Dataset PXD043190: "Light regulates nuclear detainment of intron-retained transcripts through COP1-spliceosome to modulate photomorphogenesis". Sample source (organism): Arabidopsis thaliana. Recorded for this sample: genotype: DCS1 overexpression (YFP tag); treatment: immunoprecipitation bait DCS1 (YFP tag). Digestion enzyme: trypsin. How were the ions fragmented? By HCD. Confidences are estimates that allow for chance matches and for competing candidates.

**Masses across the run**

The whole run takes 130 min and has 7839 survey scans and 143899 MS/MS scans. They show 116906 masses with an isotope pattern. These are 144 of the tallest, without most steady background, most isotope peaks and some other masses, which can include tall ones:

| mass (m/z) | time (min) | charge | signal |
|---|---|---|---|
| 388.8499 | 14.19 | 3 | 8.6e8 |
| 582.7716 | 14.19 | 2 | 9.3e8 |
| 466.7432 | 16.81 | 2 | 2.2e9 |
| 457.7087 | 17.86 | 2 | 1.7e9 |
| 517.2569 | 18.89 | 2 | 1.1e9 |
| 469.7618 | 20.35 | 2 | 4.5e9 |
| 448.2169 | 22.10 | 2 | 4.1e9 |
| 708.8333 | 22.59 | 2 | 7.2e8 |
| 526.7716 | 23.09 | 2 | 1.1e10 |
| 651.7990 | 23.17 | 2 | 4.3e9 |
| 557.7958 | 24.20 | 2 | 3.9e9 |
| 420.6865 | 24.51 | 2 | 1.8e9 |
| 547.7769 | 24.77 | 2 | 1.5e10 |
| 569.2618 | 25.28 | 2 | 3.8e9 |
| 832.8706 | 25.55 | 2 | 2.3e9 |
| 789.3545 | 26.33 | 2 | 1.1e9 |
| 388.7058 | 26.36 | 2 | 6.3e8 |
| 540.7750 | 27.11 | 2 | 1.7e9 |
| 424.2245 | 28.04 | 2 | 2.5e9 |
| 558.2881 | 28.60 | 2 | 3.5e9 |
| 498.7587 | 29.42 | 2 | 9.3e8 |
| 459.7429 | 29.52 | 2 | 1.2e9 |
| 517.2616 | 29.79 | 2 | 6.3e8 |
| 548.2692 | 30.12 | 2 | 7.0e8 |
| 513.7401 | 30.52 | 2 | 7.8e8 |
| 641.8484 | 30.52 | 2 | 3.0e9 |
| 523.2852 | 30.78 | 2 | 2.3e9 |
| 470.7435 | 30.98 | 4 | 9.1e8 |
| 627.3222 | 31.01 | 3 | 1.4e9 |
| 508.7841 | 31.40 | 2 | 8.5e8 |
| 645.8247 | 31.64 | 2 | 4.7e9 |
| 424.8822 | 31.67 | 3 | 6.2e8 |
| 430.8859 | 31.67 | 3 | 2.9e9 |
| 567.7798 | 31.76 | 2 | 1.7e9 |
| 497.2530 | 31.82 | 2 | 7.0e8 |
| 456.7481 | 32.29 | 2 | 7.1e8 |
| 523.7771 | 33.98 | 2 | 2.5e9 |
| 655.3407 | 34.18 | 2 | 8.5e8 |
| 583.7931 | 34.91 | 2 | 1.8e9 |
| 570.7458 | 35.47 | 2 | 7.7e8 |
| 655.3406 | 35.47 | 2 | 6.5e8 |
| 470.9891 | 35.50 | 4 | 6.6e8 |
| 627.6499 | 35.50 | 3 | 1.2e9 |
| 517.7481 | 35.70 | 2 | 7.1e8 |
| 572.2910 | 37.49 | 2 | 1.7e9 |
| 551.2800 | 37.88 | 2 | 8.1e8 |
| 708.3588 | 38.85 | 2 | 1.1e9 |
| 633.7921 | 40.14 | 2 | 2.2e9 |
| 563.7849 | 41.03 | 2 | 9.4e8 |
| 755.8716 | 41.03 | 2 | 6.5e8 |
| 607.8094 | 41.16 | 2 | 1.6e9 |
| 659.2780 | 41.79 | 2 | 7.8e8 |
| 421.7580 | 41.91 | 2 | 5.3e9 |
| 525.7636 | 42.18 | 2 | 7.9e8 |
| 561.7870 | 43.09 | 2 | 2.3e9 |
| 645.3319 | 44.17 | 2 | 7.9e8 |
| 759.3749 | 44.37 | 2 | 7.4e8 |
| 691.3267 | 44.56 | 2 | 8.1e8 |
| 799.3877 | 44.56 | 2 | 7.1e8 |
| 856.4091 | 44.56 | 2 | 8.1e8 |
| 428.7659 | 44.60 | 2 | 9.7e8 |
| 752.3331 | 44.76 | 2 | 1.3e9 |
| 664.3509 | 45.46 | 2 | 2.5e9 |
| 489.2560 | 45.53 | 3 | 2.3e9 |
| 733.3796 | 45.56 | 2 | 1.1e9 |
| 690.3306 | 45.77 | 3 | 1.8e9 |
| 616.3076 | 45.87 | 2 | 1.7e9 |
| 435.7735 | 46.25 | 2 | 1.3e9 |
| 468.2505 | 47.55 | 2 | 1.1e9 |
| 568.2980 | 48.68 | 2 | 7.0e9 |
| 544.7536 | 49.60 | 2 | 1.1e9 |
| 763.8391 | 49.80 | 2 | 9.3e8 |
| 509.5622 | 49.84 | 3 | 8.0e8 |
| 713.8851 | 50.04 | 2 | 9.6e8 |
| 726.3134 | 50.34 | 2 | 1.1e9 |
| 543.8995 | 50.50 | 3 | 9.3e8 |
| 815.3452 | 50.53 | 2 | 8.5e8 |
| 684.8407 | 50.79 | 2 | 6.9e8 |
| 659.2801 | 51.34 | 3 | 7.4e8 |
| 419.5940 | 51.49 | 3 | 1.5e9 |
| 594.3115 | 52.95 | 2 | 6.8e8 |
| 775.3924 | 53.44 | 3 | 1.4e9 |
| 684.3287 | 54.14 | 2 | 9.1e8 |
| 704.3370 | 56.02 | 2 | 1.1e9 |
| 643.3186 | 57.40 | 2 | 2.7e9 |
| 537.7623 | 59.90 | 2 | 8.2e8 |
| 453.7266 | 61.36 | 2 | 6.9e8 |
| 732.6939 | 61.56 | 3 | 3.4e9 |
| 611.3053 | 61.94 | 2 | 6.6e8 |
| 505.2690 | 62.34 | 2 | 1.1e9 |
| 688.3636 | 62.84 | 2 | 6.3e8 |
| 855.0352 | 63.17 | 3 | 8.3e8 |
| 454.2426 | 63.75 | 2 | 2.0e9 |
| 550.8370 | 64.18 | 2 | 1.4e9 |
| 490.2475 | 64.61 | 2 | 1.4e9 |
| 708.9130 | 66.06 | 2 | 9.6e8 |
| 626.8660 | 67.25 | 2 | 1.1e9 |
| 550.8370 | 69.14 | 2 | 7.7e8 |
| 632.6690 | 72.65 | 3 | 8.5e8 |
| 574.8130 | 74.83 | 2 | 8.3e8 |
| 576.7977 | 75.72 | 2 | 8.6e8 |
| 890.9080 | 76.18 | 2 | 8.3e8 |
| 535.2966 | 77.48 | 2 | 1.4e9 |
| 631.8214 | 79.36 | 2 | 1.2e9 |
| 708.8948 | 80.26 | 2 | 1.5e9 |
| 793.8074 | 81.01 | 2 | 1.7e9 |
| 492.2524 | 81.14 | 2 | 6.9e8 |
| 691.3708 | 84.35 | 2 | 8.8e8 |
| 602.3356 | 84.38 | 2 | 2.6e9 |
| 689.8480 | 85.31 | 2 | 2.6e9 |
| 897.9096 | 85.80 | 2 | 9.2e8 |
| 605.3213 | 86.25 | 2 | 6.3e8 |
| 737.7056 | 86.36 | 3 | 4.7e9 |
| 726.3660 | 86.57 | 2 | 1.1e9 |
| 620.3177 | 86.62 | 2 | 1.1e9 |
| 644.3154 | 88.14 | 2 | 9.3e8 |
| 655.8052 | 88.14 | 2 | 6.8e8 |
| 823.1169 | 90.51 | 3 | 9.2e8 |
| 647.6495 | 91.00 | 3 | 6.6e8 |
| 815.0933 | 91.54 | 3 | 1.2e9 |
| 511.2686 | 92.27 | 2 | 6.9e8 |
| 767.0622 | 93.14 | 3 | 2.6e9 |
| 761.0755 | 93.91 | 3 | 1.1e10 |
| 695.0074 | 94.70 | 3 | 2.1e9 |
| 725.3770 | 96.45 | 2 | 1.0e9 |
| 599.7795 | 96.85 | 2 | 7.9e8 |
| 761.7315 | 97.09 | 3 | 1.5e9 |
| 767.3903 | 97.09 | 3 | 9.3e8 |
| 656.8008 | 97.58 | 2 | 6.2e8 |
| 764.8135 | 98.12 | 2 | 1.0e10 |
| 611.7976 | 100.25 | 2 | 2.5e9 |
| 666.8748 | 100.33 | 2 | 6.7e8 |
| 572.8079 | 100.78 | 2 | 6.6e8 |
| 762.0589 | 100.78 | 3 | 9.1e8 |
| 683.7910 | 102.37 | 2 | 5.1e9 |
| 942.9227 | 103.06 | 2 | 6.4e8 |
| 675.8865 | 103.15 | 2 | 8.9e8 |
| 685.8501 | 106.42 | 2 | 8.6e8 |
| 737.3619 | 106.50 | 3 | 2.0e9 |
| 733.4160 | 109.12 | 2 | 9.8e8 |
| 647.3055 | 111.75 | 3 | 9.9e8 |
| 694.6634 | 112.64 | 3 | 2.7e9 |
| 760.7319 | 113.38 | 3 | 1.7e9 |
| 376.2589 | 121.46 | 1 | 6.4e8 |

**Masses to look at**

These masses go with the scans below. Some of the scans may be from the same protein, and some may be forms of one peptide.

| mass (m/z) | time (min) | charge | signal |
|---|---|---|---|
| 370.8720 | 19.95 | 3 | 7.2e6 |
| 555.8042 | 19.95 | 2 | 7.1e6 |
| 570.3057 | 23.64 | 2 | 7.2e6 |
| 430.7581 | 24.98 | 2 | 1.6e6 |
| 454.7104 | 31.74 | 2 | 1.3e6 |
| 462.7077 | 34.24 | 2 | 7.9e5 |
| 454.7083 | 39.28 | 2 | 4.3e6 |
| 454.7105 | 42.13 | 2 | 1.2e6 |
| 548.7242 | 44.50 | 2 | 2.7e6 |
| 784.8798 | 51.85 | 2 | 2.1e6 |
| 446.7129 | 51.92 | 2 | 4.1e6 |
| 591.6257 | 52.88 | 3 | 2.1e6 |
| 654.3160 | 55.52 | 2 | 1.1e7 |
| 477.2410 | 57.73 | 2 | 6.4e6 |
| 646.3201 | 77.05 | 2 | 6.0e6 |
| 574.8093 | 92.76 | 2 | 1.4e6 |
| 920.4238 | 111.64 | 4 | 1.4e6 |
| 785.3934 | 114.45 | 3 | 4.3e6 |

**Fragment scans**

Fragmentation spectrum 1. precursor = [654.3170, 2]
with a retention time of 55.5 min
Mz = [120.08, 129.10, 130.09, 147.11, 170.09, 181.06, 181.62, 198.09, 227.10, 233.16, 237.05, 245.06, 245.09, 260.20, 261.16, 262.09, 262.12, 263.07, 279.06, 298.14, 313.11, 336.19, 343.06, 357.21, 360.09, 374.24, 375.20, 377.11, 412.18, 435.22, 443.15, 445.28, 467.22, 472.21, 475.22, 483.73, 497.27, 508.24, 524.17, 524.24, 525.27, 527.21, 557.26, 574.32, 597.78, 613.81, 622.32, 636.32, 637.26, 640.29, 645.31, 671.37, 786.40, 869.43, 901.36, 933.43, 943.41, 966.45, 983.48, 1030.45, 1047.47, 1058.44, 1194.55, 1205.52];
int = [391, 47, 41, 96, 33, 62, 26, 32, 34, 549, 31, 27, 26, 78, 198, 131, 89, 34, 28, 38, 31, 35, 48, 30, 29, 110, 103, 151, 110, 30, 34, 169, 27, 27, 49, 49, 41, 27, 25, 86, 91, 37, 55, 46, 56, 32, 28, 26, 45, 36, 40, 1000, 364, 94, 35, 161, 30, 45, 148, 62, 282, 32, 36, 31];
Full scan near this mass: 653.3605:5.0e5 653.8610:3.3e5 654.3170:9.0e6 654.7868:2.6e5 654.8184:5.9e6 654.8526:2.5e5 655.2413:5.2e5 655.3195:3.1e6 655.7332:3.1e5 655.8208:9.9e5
Top hit: LFNM[Oxidation]DPEANIK [99%]
Protein: Trifunctional UDP-glucose 4,6-dehydratase/UDP-4-keto-6-deoxy-D-glucose 3,5-epimerase/UDP-4-keto-L-rhamnose-reductase RHM1 (RHM1, Q9SYM5)
Fragment matches: 120.08 = imm. F | 129.10 = y1-H2O | 130.09 = y1-NH3 | 147.11 = y1 | 227.10 = PE internal | 233.16 = a2 | 260.20 = y2 | 261.16 = b2 | 262.09 = NM[Oxidation] internal | 262.12 = FN internal | 263.07 = M[Oxidation]D internal | 298.14 = PEA internal | 336.19 = y6²⁺ | 357.21 = y3-NH3 | 374.24 = y3 | 375.20 = b3 | 377.11 = NM[Oxidation]D internal | 412.18 = PEAN internal | 435.22 = y8-CH4SO²⁺ | 445.28 = y4 | 467.22 = y8²⁺ | 524.24 = y9²⁺ | 525.27 = PEANI internal | 574.32 = y5 | 597.78 = y10²⁺ | 622.32 = precursor-CH4SO²⁺ | 637.26 = b5 | 645.31 = precursor-H2O²⁺ | 671.37 = y6 | 786.40 = y7 | 869.43 = y8-CH4SO | 933.43 = y8 | 983.48 = y9-CH4SO | 1030.45 = y9-NH3 | 1047.47 = y9 | 1194.55 = y10

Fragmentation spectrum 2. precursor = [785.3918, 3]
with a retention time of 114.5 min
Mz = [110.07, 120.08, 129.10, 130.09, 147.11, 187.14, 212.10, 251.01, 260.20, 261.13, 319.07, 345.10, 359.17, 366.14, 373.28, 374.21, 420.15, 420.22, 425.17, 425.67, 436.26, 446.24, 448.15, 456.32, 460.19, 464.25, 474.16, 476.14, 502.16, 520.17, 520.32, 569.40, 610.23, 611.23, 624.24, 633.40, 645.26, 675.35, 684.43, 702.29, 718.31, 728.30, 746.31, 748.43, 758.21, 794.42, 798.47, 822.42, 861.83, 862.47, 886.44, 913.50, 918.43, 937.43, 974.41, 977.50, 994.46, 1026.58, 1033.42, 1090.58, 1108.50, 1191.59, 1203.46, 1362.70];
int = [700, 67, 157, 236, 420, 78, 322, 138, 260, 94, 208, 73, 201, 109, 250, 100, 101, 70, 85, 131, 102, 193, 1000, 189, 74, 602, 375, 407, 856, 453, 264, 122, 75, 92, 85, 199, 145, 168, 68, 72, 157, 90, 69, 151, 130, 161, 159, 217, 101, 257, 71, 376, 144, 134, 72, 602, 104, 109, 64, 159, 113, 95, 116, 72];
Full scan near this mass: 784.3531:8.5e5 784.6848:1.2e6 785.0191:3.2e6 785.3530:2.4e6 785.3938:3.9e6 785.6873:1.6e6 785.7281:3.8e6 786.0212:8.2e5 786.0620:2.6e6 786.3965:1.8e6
Top hit: unassigned

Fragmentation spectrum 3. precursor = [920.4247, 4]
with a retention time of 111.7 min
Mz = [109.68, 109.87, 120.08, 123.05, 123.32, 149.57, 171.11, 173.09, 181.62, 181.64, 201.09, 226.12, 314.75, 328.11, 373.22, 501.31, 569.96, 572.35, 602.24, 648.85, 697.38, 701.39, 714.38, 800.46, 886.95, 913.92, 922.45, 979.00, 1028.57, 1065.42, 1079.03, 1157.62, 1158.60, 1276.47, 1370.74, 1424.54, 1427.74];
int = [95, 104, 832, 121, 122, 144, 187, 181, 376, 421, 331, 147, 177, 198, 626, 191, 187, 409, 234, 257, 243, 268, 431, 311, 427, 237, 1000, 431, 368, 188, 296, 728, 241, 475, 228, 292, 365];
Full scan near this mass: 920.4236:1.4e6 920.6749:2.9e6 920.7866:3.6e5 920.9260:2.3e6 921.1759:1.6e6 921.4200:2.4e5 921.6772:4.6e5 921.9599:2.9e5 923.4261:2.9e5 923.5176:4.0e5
Top hit: AEEGNTEAESEEFVAEIADTEGNVEEVVEAKPTR [90%]
Protein: Large ribosomal subunit protein bL19cz (At4g17560, Q8W463)
Fragment matches: 120.08 = imm. F | 171.11 = VA internal | 173.09 = a2 | 201.09 = b2 | 373.22 = y3 | 501.31 = y4 | 572.35 = y5 | 602.24 = b6 | 701.39 = y6 | 714.38 = y13²⁺ | 800.46 = y7 | 886.95 = y16²⁺ | 922.45 = y17²⁺ | 979.00 = y18²⁺ | 1028.57 = y9 | 1079.03 = y20²⁺ | 1157.62 = y10 | 1276.47 = b12 | 1370.74 = y12 | 1427.74 = y13

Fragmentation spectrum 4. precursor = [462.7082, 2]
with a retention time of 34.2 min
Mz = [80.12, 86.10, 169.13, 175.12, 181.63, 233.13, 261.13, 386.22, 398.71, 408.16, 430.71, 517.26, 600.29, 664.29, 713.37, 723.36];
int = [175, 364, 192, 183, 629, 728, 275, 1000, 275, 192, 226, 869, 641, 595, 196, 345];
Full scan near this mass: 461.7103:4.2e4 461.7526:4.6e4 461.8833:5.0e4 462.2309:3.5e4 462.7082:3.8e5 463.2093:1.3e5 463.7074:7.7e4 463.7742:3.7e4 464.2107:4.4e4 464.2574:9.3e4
Top hit: M[Oxidation]LM[Oxidation]MPGGR [99%]
Protein: Trifunctional UDP-glucose 4,6-dehydratase/UDP-4-keto-6-deoxy-D-glucose 3,5-epimerase/UDP-4-keto-L-rhamnose-reductase RHM1 (RHM1, Q9SYM5) (or a close relative)
Fragment matches: 86.10 = imm. L/I | 175.12 = y1 | 233.13 = a2 | 261.13 = b2 | 386.22 = y4 | 408.16 = b3 | 430.71 = precursor-CH4SO²⁺ | 517.26 = y5 | 600.29 = y6-CH4SO | 664.29 = y6

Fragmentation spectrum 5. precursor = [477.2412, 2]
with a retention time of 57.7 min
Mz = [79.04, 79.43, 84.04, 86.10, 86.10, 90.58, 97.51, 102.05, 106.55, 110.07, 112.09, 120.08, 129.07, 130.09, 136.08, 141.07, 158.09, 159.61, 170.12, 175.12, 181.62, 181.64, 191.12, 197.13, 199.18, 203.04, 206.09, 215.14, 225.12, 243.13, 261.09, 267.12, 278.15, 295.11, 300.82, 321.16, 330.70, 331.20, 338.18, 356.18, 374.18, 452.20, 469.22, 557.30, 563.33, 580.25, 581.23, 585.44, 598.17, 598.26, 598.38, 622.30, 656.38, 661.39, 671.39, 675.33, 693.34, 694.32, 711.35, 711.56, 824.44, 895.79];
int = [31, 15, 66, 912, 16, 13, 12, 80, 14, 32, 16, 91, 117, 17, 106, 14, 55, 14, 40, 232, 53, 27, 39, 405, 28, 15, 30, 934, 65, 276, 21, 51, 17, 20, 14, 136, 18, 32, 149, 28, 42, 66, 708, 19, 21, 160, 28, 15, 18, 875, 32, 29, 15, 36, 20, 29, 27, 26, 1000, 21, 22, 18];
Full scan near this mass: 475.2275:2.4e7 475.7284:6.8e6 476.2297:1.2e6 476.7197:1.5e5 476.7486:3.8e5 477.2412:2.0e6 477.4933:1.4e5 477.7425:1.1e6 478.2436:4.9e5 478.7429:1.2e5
Top hit: EILEMYR [99%]
Protein: Trifunctional UDP-glucose 4,6-dehydratase/UDP-4-keto-6-deoxy-D-glucose 3,5-epimerase/UDP-4-keto-L-rhamnose-reductase RHM1 (RHM1, Q9SYM5) (or a close relative)
Fragment matches: 84.04 = imm. E-H2O | 86.10 = imm. L/I | 102.05 = a1 | 112.09 = imm. R-NH3 | 136.08 = imm. Y | 158.09 = y1-NH3 | 175.12 = y1 | 215.14 = a2 | 225.12 = b2-H2O | 243.13 = b2 | 261.09 = EM internal | 267.12 = MY-CO internal | 295.11 = MY internal | 321.16 = y2-NH3 | 338.18 = y2 | 356.18 = y5²⁺ | 374.18 = LEM internal | 452.20 = y3-NH3 | 469.22 = y3 | 580.25 = y4-H2O | 581.23 = y4-NH3 | 598.26 = y4 | 693.34 = y5-H2O | 694.32 = y5-NH3 | 711.35 = y5 | 824.44 = y6

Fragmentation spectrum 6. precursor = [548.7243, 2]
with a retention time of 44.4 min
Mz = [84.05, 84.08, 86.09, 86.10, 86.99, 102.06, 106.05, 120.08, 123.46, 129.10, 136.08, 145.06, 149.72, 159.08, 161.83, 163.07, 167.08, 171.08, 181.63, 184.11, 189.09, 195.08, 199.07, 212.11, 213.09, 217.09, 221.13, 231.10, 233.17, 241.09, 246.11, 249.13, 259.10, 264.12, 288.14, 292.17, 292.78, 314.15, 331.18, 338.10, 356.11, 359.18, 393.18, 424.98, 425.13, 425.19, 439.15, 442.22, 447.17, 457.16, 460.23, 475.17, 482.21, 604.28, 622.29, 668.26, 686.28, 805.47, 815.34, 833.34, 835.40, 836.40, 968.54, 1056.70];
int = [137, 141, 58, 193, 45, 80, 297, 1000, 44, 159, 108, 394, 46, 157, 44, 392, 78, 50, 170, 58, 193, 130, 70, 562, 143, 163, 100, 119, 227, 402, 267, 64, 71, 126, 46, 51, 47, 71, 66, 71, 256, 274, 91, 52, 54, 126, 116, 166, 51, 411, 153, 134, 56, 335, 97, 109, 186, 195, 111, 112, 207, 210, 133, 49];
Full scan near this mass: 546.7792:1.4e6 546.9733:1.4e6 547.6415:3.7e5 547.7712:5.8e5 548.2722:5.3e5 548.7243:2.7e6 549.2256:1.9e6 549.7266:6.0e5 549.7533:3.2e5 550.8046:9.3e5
Top hit: EEDTPNFTGS [99%]
Protein: Trifunctional UDP-glucose 4,6-dehydratase/UDP-4-keto-6-deoxy-D-glucose 3,5-epimerase/UDP-4-keto-L-rhamnose-reductase RHM1 (RHM1, Q9SYM5) (or a close relative)
Fragment matches: 84.05 = imm. E-H2O | 102.06 = a1 | 106.05 = y1 | 120.08 = imm. F | 145.06 = y2-H2O | 159.08 = TG internal | 163.07 = y2 | 184.11 = PN-CO internal | 189.09 = DT-CO internal | 199.07 = DT-H2O internal | 212.11 = PN internal | 217.09 = DT internal | 221.13 = FT-CO internal | 231.10 = a2 | 241.09 = b2-H2O | 246.11 = y3-H2O | 249.13 = FT internal | 259.10 = b2 | 264.12 = y3 | 356.11 = b3-H2O | 359.18 = PNF internal | 393.18 = y4-H2O | 457.16 = b4-H2O | 460.23 = TPNF internal | 475.17 = b4 | 604.28 = y6-H2O | 622.29 = y6 | 668.26 = b6-H2O | 686.28 = b6 | 815.34 = b7-H2O | 833.34 = b7

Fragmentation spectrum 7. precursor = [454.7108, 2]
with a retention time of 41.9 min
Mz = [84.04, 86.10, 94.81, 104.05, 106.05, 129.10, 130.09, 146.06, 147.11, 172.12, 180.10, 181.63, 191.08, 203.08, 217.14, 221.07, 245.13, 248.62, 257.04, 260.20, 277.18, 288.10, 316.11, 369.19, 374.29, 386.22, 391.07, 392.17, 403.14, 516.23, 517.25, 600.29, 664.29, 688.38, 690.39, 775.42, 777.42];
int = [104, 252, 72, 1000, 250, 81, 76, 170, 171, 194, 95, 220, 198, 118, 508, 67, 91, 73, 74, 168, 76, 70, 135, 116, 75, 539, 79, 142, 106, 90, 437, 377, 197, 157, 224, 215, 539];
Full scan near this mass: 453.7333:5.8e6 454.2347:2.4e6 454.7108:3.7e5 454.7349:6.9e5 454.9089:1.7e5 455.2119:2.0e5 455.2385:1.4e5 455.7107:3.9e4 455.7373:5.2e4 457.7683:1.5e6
Relative to scan 4, this peptide measures about 15.99 Da lighter. The peaks in common include that scan's y4, y5 and y6. Shifted by that mass: scan 4's b2 to 245.13, b3 to 392.17.
Top hit: MLM[Oxidation]MPGGR [90%]
Protein: Trifunctional UDP-glucose 4,6-dehydratase/UDP-4-keto-6-deoxy-D-glucose 3,5-epimerase/UDP-4-keto-L-rhamnose-reductase RHM1 (RHM1, Q9SYM5) (or a close relative)
Fragment matches: 86.10 = imm. L/I | 104.05 = imm. M | 217.14 = a2 | 245.13 = b2 | 369.19 = y4-NH3 | 386.22 = y4 | 392.17 = b3 | 517.25 = y5 | 600.29 = y6-CH4SO | 664.29 = y6

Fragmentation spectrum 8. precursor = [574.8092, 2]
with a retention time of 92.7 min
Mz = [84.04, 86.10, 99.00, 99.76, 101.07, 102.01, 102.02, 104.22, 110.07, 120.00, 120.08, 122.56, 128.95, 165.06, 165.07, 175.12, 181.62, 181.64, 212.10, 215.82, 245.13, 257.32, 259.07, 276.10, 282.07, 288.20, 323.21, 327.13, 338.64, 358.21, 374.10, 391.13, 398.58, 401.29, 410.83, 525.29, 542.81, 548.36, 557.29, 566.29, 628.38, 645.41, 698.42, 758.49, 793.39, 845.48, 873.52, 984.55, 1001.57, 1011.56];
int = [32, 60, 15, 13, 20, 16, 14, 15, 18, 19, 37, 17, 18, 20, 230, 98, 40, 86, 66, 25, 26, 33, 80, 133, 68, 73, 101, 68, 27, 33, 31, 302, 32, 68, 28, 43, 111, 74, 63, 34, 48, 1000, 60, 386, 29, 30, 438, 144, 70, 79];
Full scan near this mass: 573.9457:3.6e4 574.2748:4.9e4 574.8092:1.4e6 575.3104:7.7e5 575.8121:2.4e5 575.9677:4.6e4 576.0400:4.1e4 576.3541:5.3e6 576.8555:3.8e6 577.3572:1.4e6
Top hit: M[Oxidation]QDLPFLLR [99%]
Protein: E3 ubiquitin-protein ligase RNF170-like protein (DUF 1232) (At1g22510, F4I1E4)
Fragment matches: 84.04 = imm. Q-NH3 | 86.10 = imm. L/I | 101.07 = imm. Q | 120.08 = imm. F | 175.12 = y1 | 212.10 = b2-CH4SO | 245.13 = PF internal | 259.07 = b2-NH3 | 276.10 = b2 | 288.20 = y2 | 323.21 = y5²⁺ | 327.13 = b3-CH4SO | 358.21 = LPF internal | 374.10 = b3-NH3 | 391.13 = b3 | 401.29 = y3 | 542.81 = precursor-CH4SO²⁺ | 548.36 = y4 | 566.29 = precursor-NH3²⁺ | 628.38 = y5-NH3 | 645.41 = y5 | 758.49 = y6 | 873.52 = y7 | 984.55 = y8-NH3 | 1001.57 = y8

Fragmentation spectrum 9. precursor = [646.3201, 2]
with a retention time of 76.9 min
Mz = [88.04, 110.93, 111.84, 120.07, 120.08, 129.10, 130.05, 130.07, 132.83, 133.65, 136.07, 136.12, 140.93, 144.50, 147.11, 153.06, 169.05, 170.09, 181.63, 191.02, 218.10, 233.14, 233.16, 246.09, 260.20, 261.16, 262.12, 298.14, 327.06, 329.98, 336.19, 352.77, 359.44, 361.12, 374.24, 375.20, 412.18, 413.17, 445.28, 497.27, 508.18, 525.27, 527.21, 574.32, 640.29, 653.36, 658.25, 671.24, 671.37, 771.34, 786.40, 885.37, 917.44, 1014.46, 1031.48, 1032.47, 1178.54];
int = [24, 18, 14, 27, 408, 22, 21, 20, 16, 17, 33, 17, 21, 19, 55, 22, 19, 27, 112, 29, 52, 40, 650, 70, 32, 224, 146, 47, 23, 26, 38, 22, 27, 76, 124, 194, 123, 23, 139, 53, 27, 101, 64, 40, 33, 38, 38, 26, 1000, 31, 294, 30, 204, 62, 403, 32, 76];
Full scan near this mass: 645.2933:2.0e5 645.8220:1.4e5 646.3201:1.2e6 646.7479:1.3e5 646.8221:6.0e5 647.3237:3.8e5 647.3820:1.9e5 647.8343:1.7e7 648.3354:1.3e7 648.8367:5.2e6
Relative to scan 1, the neutral mass is about 15.99 Da lighter. The peaks in common include scan 1's y1, y2, y3, y4, y5, y6, y6²⁺ and y7. Moved by the same mass: that scan's y8 to 917.44, y9 to 1031.48, y10 to 1178.54.
Top hit: LFNMDPEANIK [99%]
Protein: Trifunctional UDP-glucose 4,6-dehydratase/UDP-4-keto-6-deoxy-D-glucose 3,5-epimerase/UDP-4-keto-L-rhamnose-reductase RHM1 (RHM1, Q9SYM5)
Fragment matches: 88.04 = imm. D | 120.08 = imm. F | 129.10 = y1-H2O | 147.11 = y1 | 218.10 = NM-CO internal | 233.16 = a2 | 246.09 = NM internal | 260.20 = y2 | 261.16 = b2 | 262.12 = FN internal | 298.14 = PEA internal | 336.19 = y6²⁺ | 361.12 = NMD internal | 374.24 = y3 | 375.20 = b3 | 412.18 = PEAN internal | 445.28 = y4 | 508.18 = FNMD internal | 525.27 = PEANI internal | 574.32 = y5 | 653.36 = y6-H2O | 671.37 = y6 | 786.40 = y7 | 917.44 = y8 | 1014.46 = y9-NH3 | 1031.48 = y9 | 1178.54 = y10

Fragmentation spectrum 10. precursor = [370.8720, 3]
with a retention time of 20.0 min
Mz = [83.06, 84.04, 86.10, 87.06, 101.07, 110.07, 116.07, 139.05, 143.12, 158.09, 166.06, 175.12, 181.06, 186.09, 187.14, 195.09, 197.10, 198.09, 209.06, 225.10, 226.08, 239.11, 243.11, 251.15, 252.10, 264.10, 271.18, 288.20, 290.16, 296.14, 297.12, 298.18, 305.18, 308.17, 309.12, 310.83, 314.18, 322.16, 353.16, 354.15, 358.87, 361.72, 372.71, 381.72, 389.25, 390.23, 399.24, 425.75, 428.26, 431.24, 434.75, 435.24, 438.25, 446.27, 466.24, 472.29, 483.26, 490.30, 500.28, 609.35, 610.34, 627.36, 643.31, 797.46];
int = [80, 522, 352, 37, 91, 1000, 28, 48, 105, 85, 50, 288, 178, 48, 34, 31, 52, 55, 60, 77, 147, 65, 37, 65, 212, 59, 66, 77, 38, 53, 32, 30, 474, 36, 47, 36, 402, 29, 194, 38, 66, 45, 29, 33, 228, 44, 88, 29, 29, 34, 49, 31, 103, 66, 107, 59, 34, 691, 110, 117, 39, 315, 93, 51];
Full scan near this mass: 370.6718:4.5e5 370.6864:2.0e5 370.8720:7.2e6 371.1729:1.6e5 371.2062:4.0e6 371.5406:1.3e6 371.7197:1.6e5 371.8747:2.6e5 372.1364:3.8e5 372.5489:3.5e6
Top hit: QNAGIHTTIR [99%]
Protein: Large ribosomal subunit protein bL19cz (At4g17560, Q8W463) (or a close relative)
Fragment matches: 84.04 = imm. Q-NH3 | 86.10 = imm. L/I | 87.06 = imm. N | 101.07 = a1 | 110.07 = imm. H | 158.09 = y1-NH3 | 175.12 = y1 | 186.09 = NA internal | 225.10 = b2-H2O | 226.08 = b2-NH3 | 239.11 = HT internal | 243.11 = b2 | 251.15 = IH internal | 271.18 = y2-NH3 | 288.20 = y2 | 296.14 = b3-H2O | 297.12 = b3-NH3 | 305.18 = y5-H2O²⁺ | 308.17 = GIH internal | 314.18 = y5²⁺ | 353.16 = b4-H2O | 361.72 = y6-H2O²⁺ | 389.25 = y3 | 390.23 = y7-H2O²⁺ | 399.24 = y7²⁺ | 425.75 = y8-H2O²⁺ | 434.75 = y8²⁺ | 466.24 = b5-H2O | 472.29 = y4-H2O | 483.26 = y9-NH3²⁺ | 490.30 = y4 | 609.35 = y5-H2O | 627.36 = y5 | 797.46 = y7

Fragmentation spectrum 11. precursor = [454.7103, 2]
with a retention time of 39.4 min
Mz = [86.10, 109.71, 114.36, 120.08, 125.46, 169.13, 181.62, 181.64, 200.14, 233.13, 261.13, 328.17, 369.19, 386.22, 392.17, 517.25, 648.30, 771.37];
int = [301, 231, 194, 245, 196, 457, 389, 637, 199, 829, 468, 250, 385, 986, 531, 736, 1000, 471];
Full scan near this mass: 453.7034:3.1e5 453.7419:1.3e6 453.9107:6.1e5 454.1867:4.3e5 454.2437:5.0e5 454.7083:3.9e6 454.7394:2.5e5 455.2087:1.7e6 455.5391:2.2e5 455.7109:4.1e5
The same precursor as scan 7, but 3 min earlier. A modification may sit on another residue here, which would move the fragments between the two sites. Recurring here: that scan's b3, y4 and y5.
Top hit: M[Oxidation]LMMPGGR [90%]
Protein: Trifunctional UDP-glucose 4,6-dehydratase/UDP-4-keto-6-deoxy-D-glucose 3,5-epimerase/UDP-4-keto-L-rhamnose-reductase RHM1 (RHM1, Q9SYM5) (or a close relative)
Fragment matches: 86.10 = imm. L/I | 233.13 = a2 | 261.13 = b2 | 328.17 = b3-CH4SO | 369.19 = y4-NH3 | 386.22 = y4 | 392.17 = b3 | 517.25 = y5 | 648.30 = y6

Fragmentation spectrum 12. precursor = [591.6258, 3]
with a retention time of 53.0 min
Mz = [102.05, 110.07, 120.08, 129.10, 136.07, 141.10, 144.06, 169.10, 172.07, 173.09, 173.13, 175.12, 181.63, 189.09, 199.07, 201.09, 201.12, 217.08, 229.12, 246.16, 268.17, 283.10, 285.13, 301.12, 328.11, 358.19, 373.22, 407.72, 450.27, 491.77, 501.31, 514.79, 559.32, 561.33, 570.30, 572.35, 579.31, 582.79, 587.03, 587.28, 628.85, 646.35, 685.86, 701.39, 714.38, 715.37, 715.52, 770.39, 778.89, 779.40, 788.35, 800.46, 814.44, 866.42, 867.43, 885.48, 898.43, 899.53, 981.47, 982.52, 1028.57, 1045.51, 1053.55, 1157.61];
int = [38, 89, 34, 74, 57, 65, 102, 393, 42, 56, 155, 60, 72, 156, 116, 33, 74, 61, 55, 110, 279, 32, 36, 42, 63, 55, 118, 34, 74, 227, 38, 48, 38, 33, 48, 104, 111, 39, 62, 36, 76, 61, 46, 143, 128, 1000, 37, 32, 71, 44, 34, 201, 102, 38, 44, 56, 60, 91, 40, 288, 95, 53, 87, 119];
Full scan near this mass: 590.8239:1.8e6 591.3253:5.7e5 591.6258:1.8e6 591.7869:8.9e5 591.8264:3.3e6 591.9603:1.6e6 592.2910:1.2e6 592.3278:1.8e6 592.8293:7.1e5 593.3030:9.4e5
Relative to scan 3, the neutral mass is about 1905.81 Da lighter. Recurring here: that scan's y3, y4, y5, y6, y7, y9, y10 and y13²⁺.
Top hit: DTEGNVEEVVEAKPTR [99%]
Protein: Large ribosomal subunit protein bL19cz (At4g17560, Q8W463)
Fragment matches: 102.05 = imm. E | 175.12 = y1 | 189.09 = a2 | 199.07 = b2-H2O | 217.08 = b2 | 283.10 = EGN-H2O internal | 301.12 = EGN internal | 328.11 = b3-H2O | 373.22 = y3 | 450.27 = y8²⁺ | 501.31 = y4 | 514.79 = y9²⁺ | 570.30 = y10-H2O²⁺ | 572.35 = y5 | 579.31 = y10²⁺ | 628.85 = y11²⁺ | 685.86 = y12²⁺ | 701.39 = y6 | 714.38 = y13²⁺ | 770.39 = y14-NH3²⁺ | 778.89 = y14²⁺ | 800.46 = y7 | 899.53 = y8 | 1028.57 = y9 | 1157.61 = y10

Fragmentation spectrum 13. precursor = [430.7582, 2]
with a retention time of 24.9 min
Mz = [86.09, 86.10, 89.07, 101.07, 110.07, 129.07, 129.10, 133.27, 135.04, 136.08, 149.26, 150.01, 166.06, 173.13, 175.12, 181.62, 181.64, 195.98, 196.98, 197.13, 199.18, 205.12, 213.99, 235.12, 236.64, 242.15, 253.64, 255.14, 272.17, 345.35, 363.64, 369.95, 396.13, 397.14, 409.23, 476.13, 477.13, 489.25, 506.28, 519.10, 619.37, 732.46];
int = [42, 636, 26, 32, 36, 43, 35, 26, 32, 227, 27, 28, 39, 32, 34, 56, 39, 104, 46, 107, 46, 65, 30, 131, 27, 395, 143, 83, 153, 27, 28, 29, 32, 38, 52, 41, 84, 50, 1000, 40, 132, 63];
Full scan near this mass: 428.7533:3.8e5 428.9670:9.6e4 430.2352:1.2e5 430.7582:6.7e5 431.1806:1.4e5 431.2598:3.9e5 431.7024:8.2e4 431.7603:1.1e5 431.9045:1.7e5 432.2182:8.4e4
Top hit: GALLPHPR [99%]
Protein: Trifunctional UDP-glucose 4,6-dehydratase/UDP-4-keto-6-deoxy-D-glucose 3,5-epimerase/UDP-4-keto-L-rhamnose-reductase RHM1 (RHM1, Q9SYM5) (or a close relative)
Fragment matches: 86.10 = imm. L/I | 101.07 = a2 | 110.07 = imm. H | 129.07 = b2 | 175.12 = y1 | 235.12 = PH internal | 242.15 = b3 | 253.64 = y4²⁺ | 255.14 = y2-NH3 | 272.17 = y2 | 409.23 = y3 | 489.25 = y4-NH3 | 506.28 = y4 | 619.37 = y5

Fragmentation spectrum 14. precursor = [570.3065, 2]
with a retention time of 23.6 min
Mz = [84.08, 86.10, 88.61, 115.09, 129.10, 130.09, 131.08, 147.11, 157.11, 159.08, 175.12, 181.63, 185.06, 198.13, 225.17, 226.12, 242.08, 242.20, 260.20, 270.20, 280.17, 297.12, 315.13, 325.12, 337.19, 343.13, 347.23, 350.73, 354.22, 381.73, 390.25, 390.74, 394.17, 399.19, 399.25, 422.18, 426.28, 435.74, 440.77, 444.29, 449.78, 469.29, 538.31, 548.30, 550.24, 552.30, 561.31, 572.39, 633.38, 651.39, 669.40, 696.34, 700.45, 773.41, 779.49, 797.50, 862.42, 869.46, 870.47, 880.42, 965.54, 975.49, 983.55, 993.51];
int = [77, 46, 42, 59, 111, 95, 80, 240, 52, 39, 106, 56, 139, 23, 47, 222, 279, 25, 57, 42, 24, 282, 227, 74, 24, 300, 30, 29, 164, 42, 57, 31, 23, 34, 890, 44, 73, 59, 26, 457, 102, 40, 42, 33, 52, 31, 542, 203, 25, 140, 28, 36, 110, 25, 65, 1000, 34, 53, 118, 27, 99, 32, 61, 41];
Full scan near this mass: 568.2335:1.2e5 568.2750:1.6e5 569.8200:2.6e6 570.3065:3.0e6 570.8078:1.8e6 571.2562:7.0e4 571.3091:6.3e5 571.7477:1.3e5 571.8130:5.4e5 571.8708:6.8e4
Top hit: SN[Ammonia-loss]GTPQKPSLK [75%]
Protein: Trifunctional UDP-glucose 4,6-dehydratase/UDP-4-keto-6-deoxy-D-glucose 3,5-epimerase/UDP-4-keto-L-rhamnose-reductase RHM1 (RHM1, Q9SYM5), if the peptide is right
Fragment matches: 84.08 = imm. K-NH3 | 86.10 = imm. L/I | 129.10 = y1-H2O | 130.09 = y1-NH3 | 131.08 = GT-CO internal | 147.11 = y1 | 159.08 = GT internal | 185.06 = b2 | 198.13 = PQ-CO internal | 226.12 = PQ internal | 242.08 = b3 | 260.20 = y2 | 315.13 = a4 | 325.12 = b4-H2O | 343.13 = b4 | 347.23 = y3 | 350.73 = y6²⁺ | 354.22 = PQK internal | 390.25 = y7-H2O²⁺ | 390.74 = y7-NH3²⁺ | 399.25 = y7²⁺ | 422.18 = b5-H2O | 426.28 = y4-H2O | 440.77 = y8-H2O²⁺ | 444.29 = y4 | 449.78 = y8²⁺ | 469.29 = y9-H2O²⁺ | 538.31 = PQKPS internal | 550.24 = b6-H2O | 561.31 = precursor-H2O²⁺ | 572.39 = y5 | 651.39 = PQKPSL internal | 696.34 = b7 | 700.45 = y6 | 779.49 = y7-H2O | 797.50 = y7 | 862.42 = b9-H2O | 880.42 = b9 | 993.51 = b10

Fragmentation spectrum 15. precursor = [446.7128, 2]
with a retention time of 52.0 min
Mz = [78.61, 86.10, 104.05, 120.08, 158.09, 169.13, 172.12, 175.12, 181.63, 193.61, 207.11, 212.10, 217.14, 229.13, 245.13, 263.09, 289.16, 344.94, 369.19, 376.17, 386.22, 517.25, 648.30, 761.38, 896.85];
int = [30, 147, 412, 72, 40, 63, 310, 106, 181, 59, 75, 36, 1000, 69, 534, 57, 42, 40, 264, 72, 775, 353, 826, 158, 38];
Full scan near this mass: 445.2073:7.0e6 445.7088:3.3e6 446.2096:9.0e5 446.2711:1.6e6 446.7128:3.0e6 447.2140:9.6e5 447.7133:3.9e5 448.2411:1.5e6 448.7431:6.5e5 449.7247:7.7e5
Against scan 11, this peptide measures about 16.00 Da lighter. Shared peaks include that scan's y4, y5 and y6. Moved by the same mass: that scan's b2 to 245.13, b3 to 376.17.
Top hit: MLMMPGGR [99%]
Protein: Trifunctional UDP-glucose 4,6-dehydratase/UDP-4-keto-6-deoxy-D-glucose 3,5-epimerase/UDP-4-keto-L-rhamnose-reductase RHM1 (RHM1, Q9SYM5) (or a close relative)
Fragment matches: 86.10 = imm. L/I | 104.05 = imm. M | 158.09 = y1-NH3 | 175.12 = y1 | 193.61 = y4²⁺ | 212.10 = PGG internal | 217.14 = a2 | 245.13 = b2 | 263.09 = MM internal | 289.16 = y3 | 369.19 = y4-NH3 | 376.17 = b3 | 386.22 = y4 | 517.25 = y5 | 648.30 = y6 | 761.38 = y7

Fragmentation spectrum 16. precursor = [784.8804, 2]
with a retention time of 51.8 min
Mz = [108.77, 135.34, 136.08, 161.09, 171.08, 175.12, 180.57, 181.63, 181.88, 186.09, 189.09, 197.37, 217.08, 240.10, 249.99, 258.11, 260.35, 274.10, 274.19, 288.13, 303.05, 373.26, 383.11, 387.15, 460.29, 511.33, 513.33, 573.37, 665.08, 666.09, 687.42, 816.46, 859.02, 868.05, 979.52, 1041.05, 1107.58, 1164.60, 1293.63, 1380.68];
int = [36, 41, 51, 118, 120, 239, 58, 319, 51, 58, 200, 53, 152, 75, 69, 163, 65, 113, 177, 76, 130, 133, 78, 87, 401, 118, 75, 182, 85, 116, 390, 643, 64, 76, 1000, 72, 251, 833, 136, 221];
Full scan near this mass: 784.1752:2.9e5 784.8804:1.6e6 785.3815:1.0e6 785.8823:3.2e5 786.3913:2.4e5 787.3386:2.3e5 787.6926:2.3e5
Top hit: TSSEGQYENISVVR [99%]
Protein: tRNA (guanine-N(7)-)-methyltransferase (At5g24840, Q8GXB7)
Fragment matches: 136.08 = imm. Y | 161.09 = a2 | 171.08 = b2-H2O | 175.12 = y1 | 186.09 = GQ internal | 189.09 = b2 | 217.08 = SE internal | 258.11 = b3-H2O | 274.10 = SEG internal | 274.19 = y2 | 373.26 = y3 | 387.15 = b4-H2O | 460.29 = y4 | 573.37 = y5 | 687.42 = y6 | 816.46 = y7 | 979.52 = y8 | 1107.58 = y9 | 1164.60 = y10 | 1380.68 = y12

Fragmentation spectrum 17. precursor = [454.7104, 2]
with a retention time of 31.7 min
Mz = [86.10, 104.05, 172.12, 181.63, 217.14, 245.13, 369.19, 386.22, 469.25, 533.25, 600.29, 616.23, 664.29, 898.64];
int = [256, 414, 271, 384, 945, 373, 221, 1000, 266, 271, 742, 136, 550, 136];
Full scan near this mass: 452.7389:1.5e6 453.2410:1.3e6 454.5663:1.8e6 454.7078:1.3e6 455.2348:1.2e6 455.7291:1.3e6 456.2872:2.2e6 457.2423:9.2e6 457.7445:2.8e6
Same precursor as scan 7, but 10 min earlier. A modification may sit on another residue here, which would move the fragments between the two sites. Recurring here: scan 7's b2, y4 and y6.
Top hit: MLMM[Oxidation]PGGR [90%]
Protein: Trifunctional UDP-glucose 4,6-dehydratase/UDP-4-keto-6-deoxy-D-glucose 3,5-epimerase/UDP-4-keto-L-rhamnose-reductase RHM1 (RHM1, Q9SYM5) (or a close relative)
Fragment matches: 86.10 = imm. L/I | 104.05 = imm. M | 217.14 = a2 | 245.13 = b2 | 369.19 = y4-NH3 | 386.22 = y4 | 469.25 = y5-CH4SO | 533.25 = y5 | 600.29 = y6-CH4SO | 664.29 = y6

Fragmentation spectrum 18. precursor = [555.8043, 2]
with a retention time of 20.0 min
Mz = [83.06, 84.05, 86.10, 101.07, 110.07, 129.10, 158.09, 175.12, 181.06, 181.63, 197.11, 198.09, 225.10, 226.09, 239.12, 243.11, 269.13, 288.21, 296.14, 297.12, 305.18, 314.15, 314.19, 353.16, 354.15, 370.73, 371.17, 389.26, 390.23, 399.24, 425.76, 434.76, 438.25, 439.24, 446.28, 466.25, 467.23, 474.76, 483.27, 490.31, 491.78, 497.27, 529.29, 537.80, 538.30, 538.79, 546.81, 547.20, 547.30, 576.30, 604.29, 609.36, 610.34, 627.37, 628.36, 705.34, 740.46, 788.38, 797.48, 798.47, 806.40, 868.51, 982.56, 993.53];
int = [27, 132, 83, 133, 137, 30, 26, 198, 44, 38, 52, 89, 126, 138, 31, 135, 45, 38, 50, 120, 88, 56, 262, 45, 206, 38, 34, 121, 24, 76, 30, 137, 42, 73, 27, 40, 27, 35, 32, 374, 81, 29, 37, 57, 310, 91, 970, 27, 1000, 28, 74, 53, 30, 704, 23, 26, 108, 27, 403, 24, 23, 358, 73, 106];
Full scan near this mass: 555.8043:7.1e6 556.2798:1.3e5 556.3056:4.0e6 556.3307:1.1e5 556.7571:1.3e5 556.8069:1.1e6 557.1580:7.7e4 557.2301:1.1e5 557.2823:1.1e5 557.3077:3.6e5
The same neutral mass as scan 10, at another charge and at about the same time. The peaks in common include that scan's y2, y3, y4, y5, y5²⁺, y7, y7²⁺ and y8²⁺.
Top hit: QNAGIHTTIR [99%]
Protein: Large ribosomal subunit protein bL19cz (At4g17560, Q8W463) (or a close relative)
Fragment matches: 84.05 = imm. Q-NH3 | 86.10 = imm. L/I | 101.07 = a1 | 110.07 = imm. H | 158.09 = y1-NH3 | 175.12 = y1 | 225.10 = b2-H2O | 226.09 = b2-NH3 | 239.12 = HT internal | 243.11 = b2 | 288.21 = y2 | 296.14 = b3-H2O | 297.12 = b3-NH3 | 305.18 = y5-H2O²⁺ | 314.15 = b3 | 314.19 = y5²⁺ | 353.16 = b4-H2O | 354.15 = b4-NH3 | 370.73 = y6²⁺ | 371.17 = b4 | 389.26 = y3 | 399.24 = y7²⁺ | 425.76 = y8-H2O²⁺ | 434.76 = y8²⁺ | 466.25 = b5-H2O | 467.23 = b5-NH3 | 483.27 = y9-NH3²⁺ | 490.31 = y4 | 491.78 = y9²⁺ | 546.81 = precursor-H2O²⁺ | 547.30 = precursor-NH3²⁺ | 604.29 = b6-NH3 | 609.36 = y5-H2O | 610.34 = y5-NH3 | 627.37 = y5 | 705.34 = b7-NH3 | 740.46 = y6 | 797.48 = y7 | 806.40 = b8-NH3 | 868.51 = y8 | 982.56 = y9

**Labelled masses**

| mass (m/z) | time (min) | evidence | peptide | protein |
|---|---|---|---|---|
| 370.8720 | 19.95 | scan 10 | QNAGIHTTIR | At4g17560 (or a close relative) |
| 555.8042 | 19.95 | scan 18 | QNAGIHTTIR | At4g17560 (or a close relative) |
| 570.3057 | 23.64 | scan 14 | SN[Ammonia-loss]GTPQKPSLK (uncertain) | RHM1, if the peptide is right |
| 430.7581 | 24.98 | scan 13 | GALLPHPR | RHM1 (or a close relative) |
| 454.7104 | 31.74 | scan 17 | MLMM[Oxidation]PGGR | RHM1 (or a close relative) |
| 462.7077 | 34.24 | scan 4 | M[Oxidation]LM[Oxidation]MPGGR | RHM1 (or a close relative) |
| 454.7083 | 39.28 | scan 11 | M[Oxidation]LMMPGGR | RHM1 (or a close relative) |
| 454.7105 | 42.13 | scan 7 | MLM[Oxidation]MPGGR | RHM1 (or a close relative) |
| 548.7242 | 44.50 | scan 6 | EEDTPNFTGS | RHM1 (or a close relative) |
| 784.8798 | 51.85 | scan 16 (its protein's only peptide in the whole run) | TSSEGQYENISVVR | At5g24840 (rests on one peptide) |
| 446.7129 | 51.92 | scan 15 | MLMMPGGR | RHM1 (or a close relative) |
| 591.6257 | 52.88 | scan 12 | DTEGNVEEVVEAKPTR | At4g17560 |
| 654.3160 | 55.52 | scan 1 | LFNM[Oxidation]DPEANIK | RHM1 |
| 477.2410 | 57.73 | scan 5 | EILEMYR | RHM1 (or a close relative) |
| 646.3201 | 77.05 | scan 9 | LFNMDPEANIK | RHM1 |
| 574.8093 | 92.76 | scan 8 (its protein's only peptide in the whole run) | M[Oxidation]QDLPFLLR | E3 ubiquitin-protein ligase RNF170-like protein (DUF 1232) (F4I1E4) (rests on one peptide) |
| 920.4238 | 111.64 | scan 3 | AEEGNTEAESEEFVAEIADTEGNVEEVVEAKPTR | At4g17560 |
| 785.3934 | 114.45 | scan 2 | unknown | - |

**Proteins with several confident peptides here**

- Scans 1, 4, 5, 6, 7, 9, 11, 13, 15 and 17: 5 peptides of Trifunctional UDP-glucose 4,6-dehydratase/UDP-4-keto-6-deoxy-D-glucose 3,5-epimerase/UDP-4-keto-L-rhamnose-reductase RHM1 (RHM1, Q9SYM5). These scans cover residues 268-278, 331-346, 505-514 and 603-609 of its 669 residues. 4 of the peptides could also come from a close relative. Scan 14 may belong here too.
- Scans 3, 10, 12 and 18: 3 peptides of Large ribosomal subunit protein bL19cz (At4g17560, Q8W463). These scans cover residues 72-105 and 165-174 of its 225 residues. 1 of the peptides could also come from a close relative.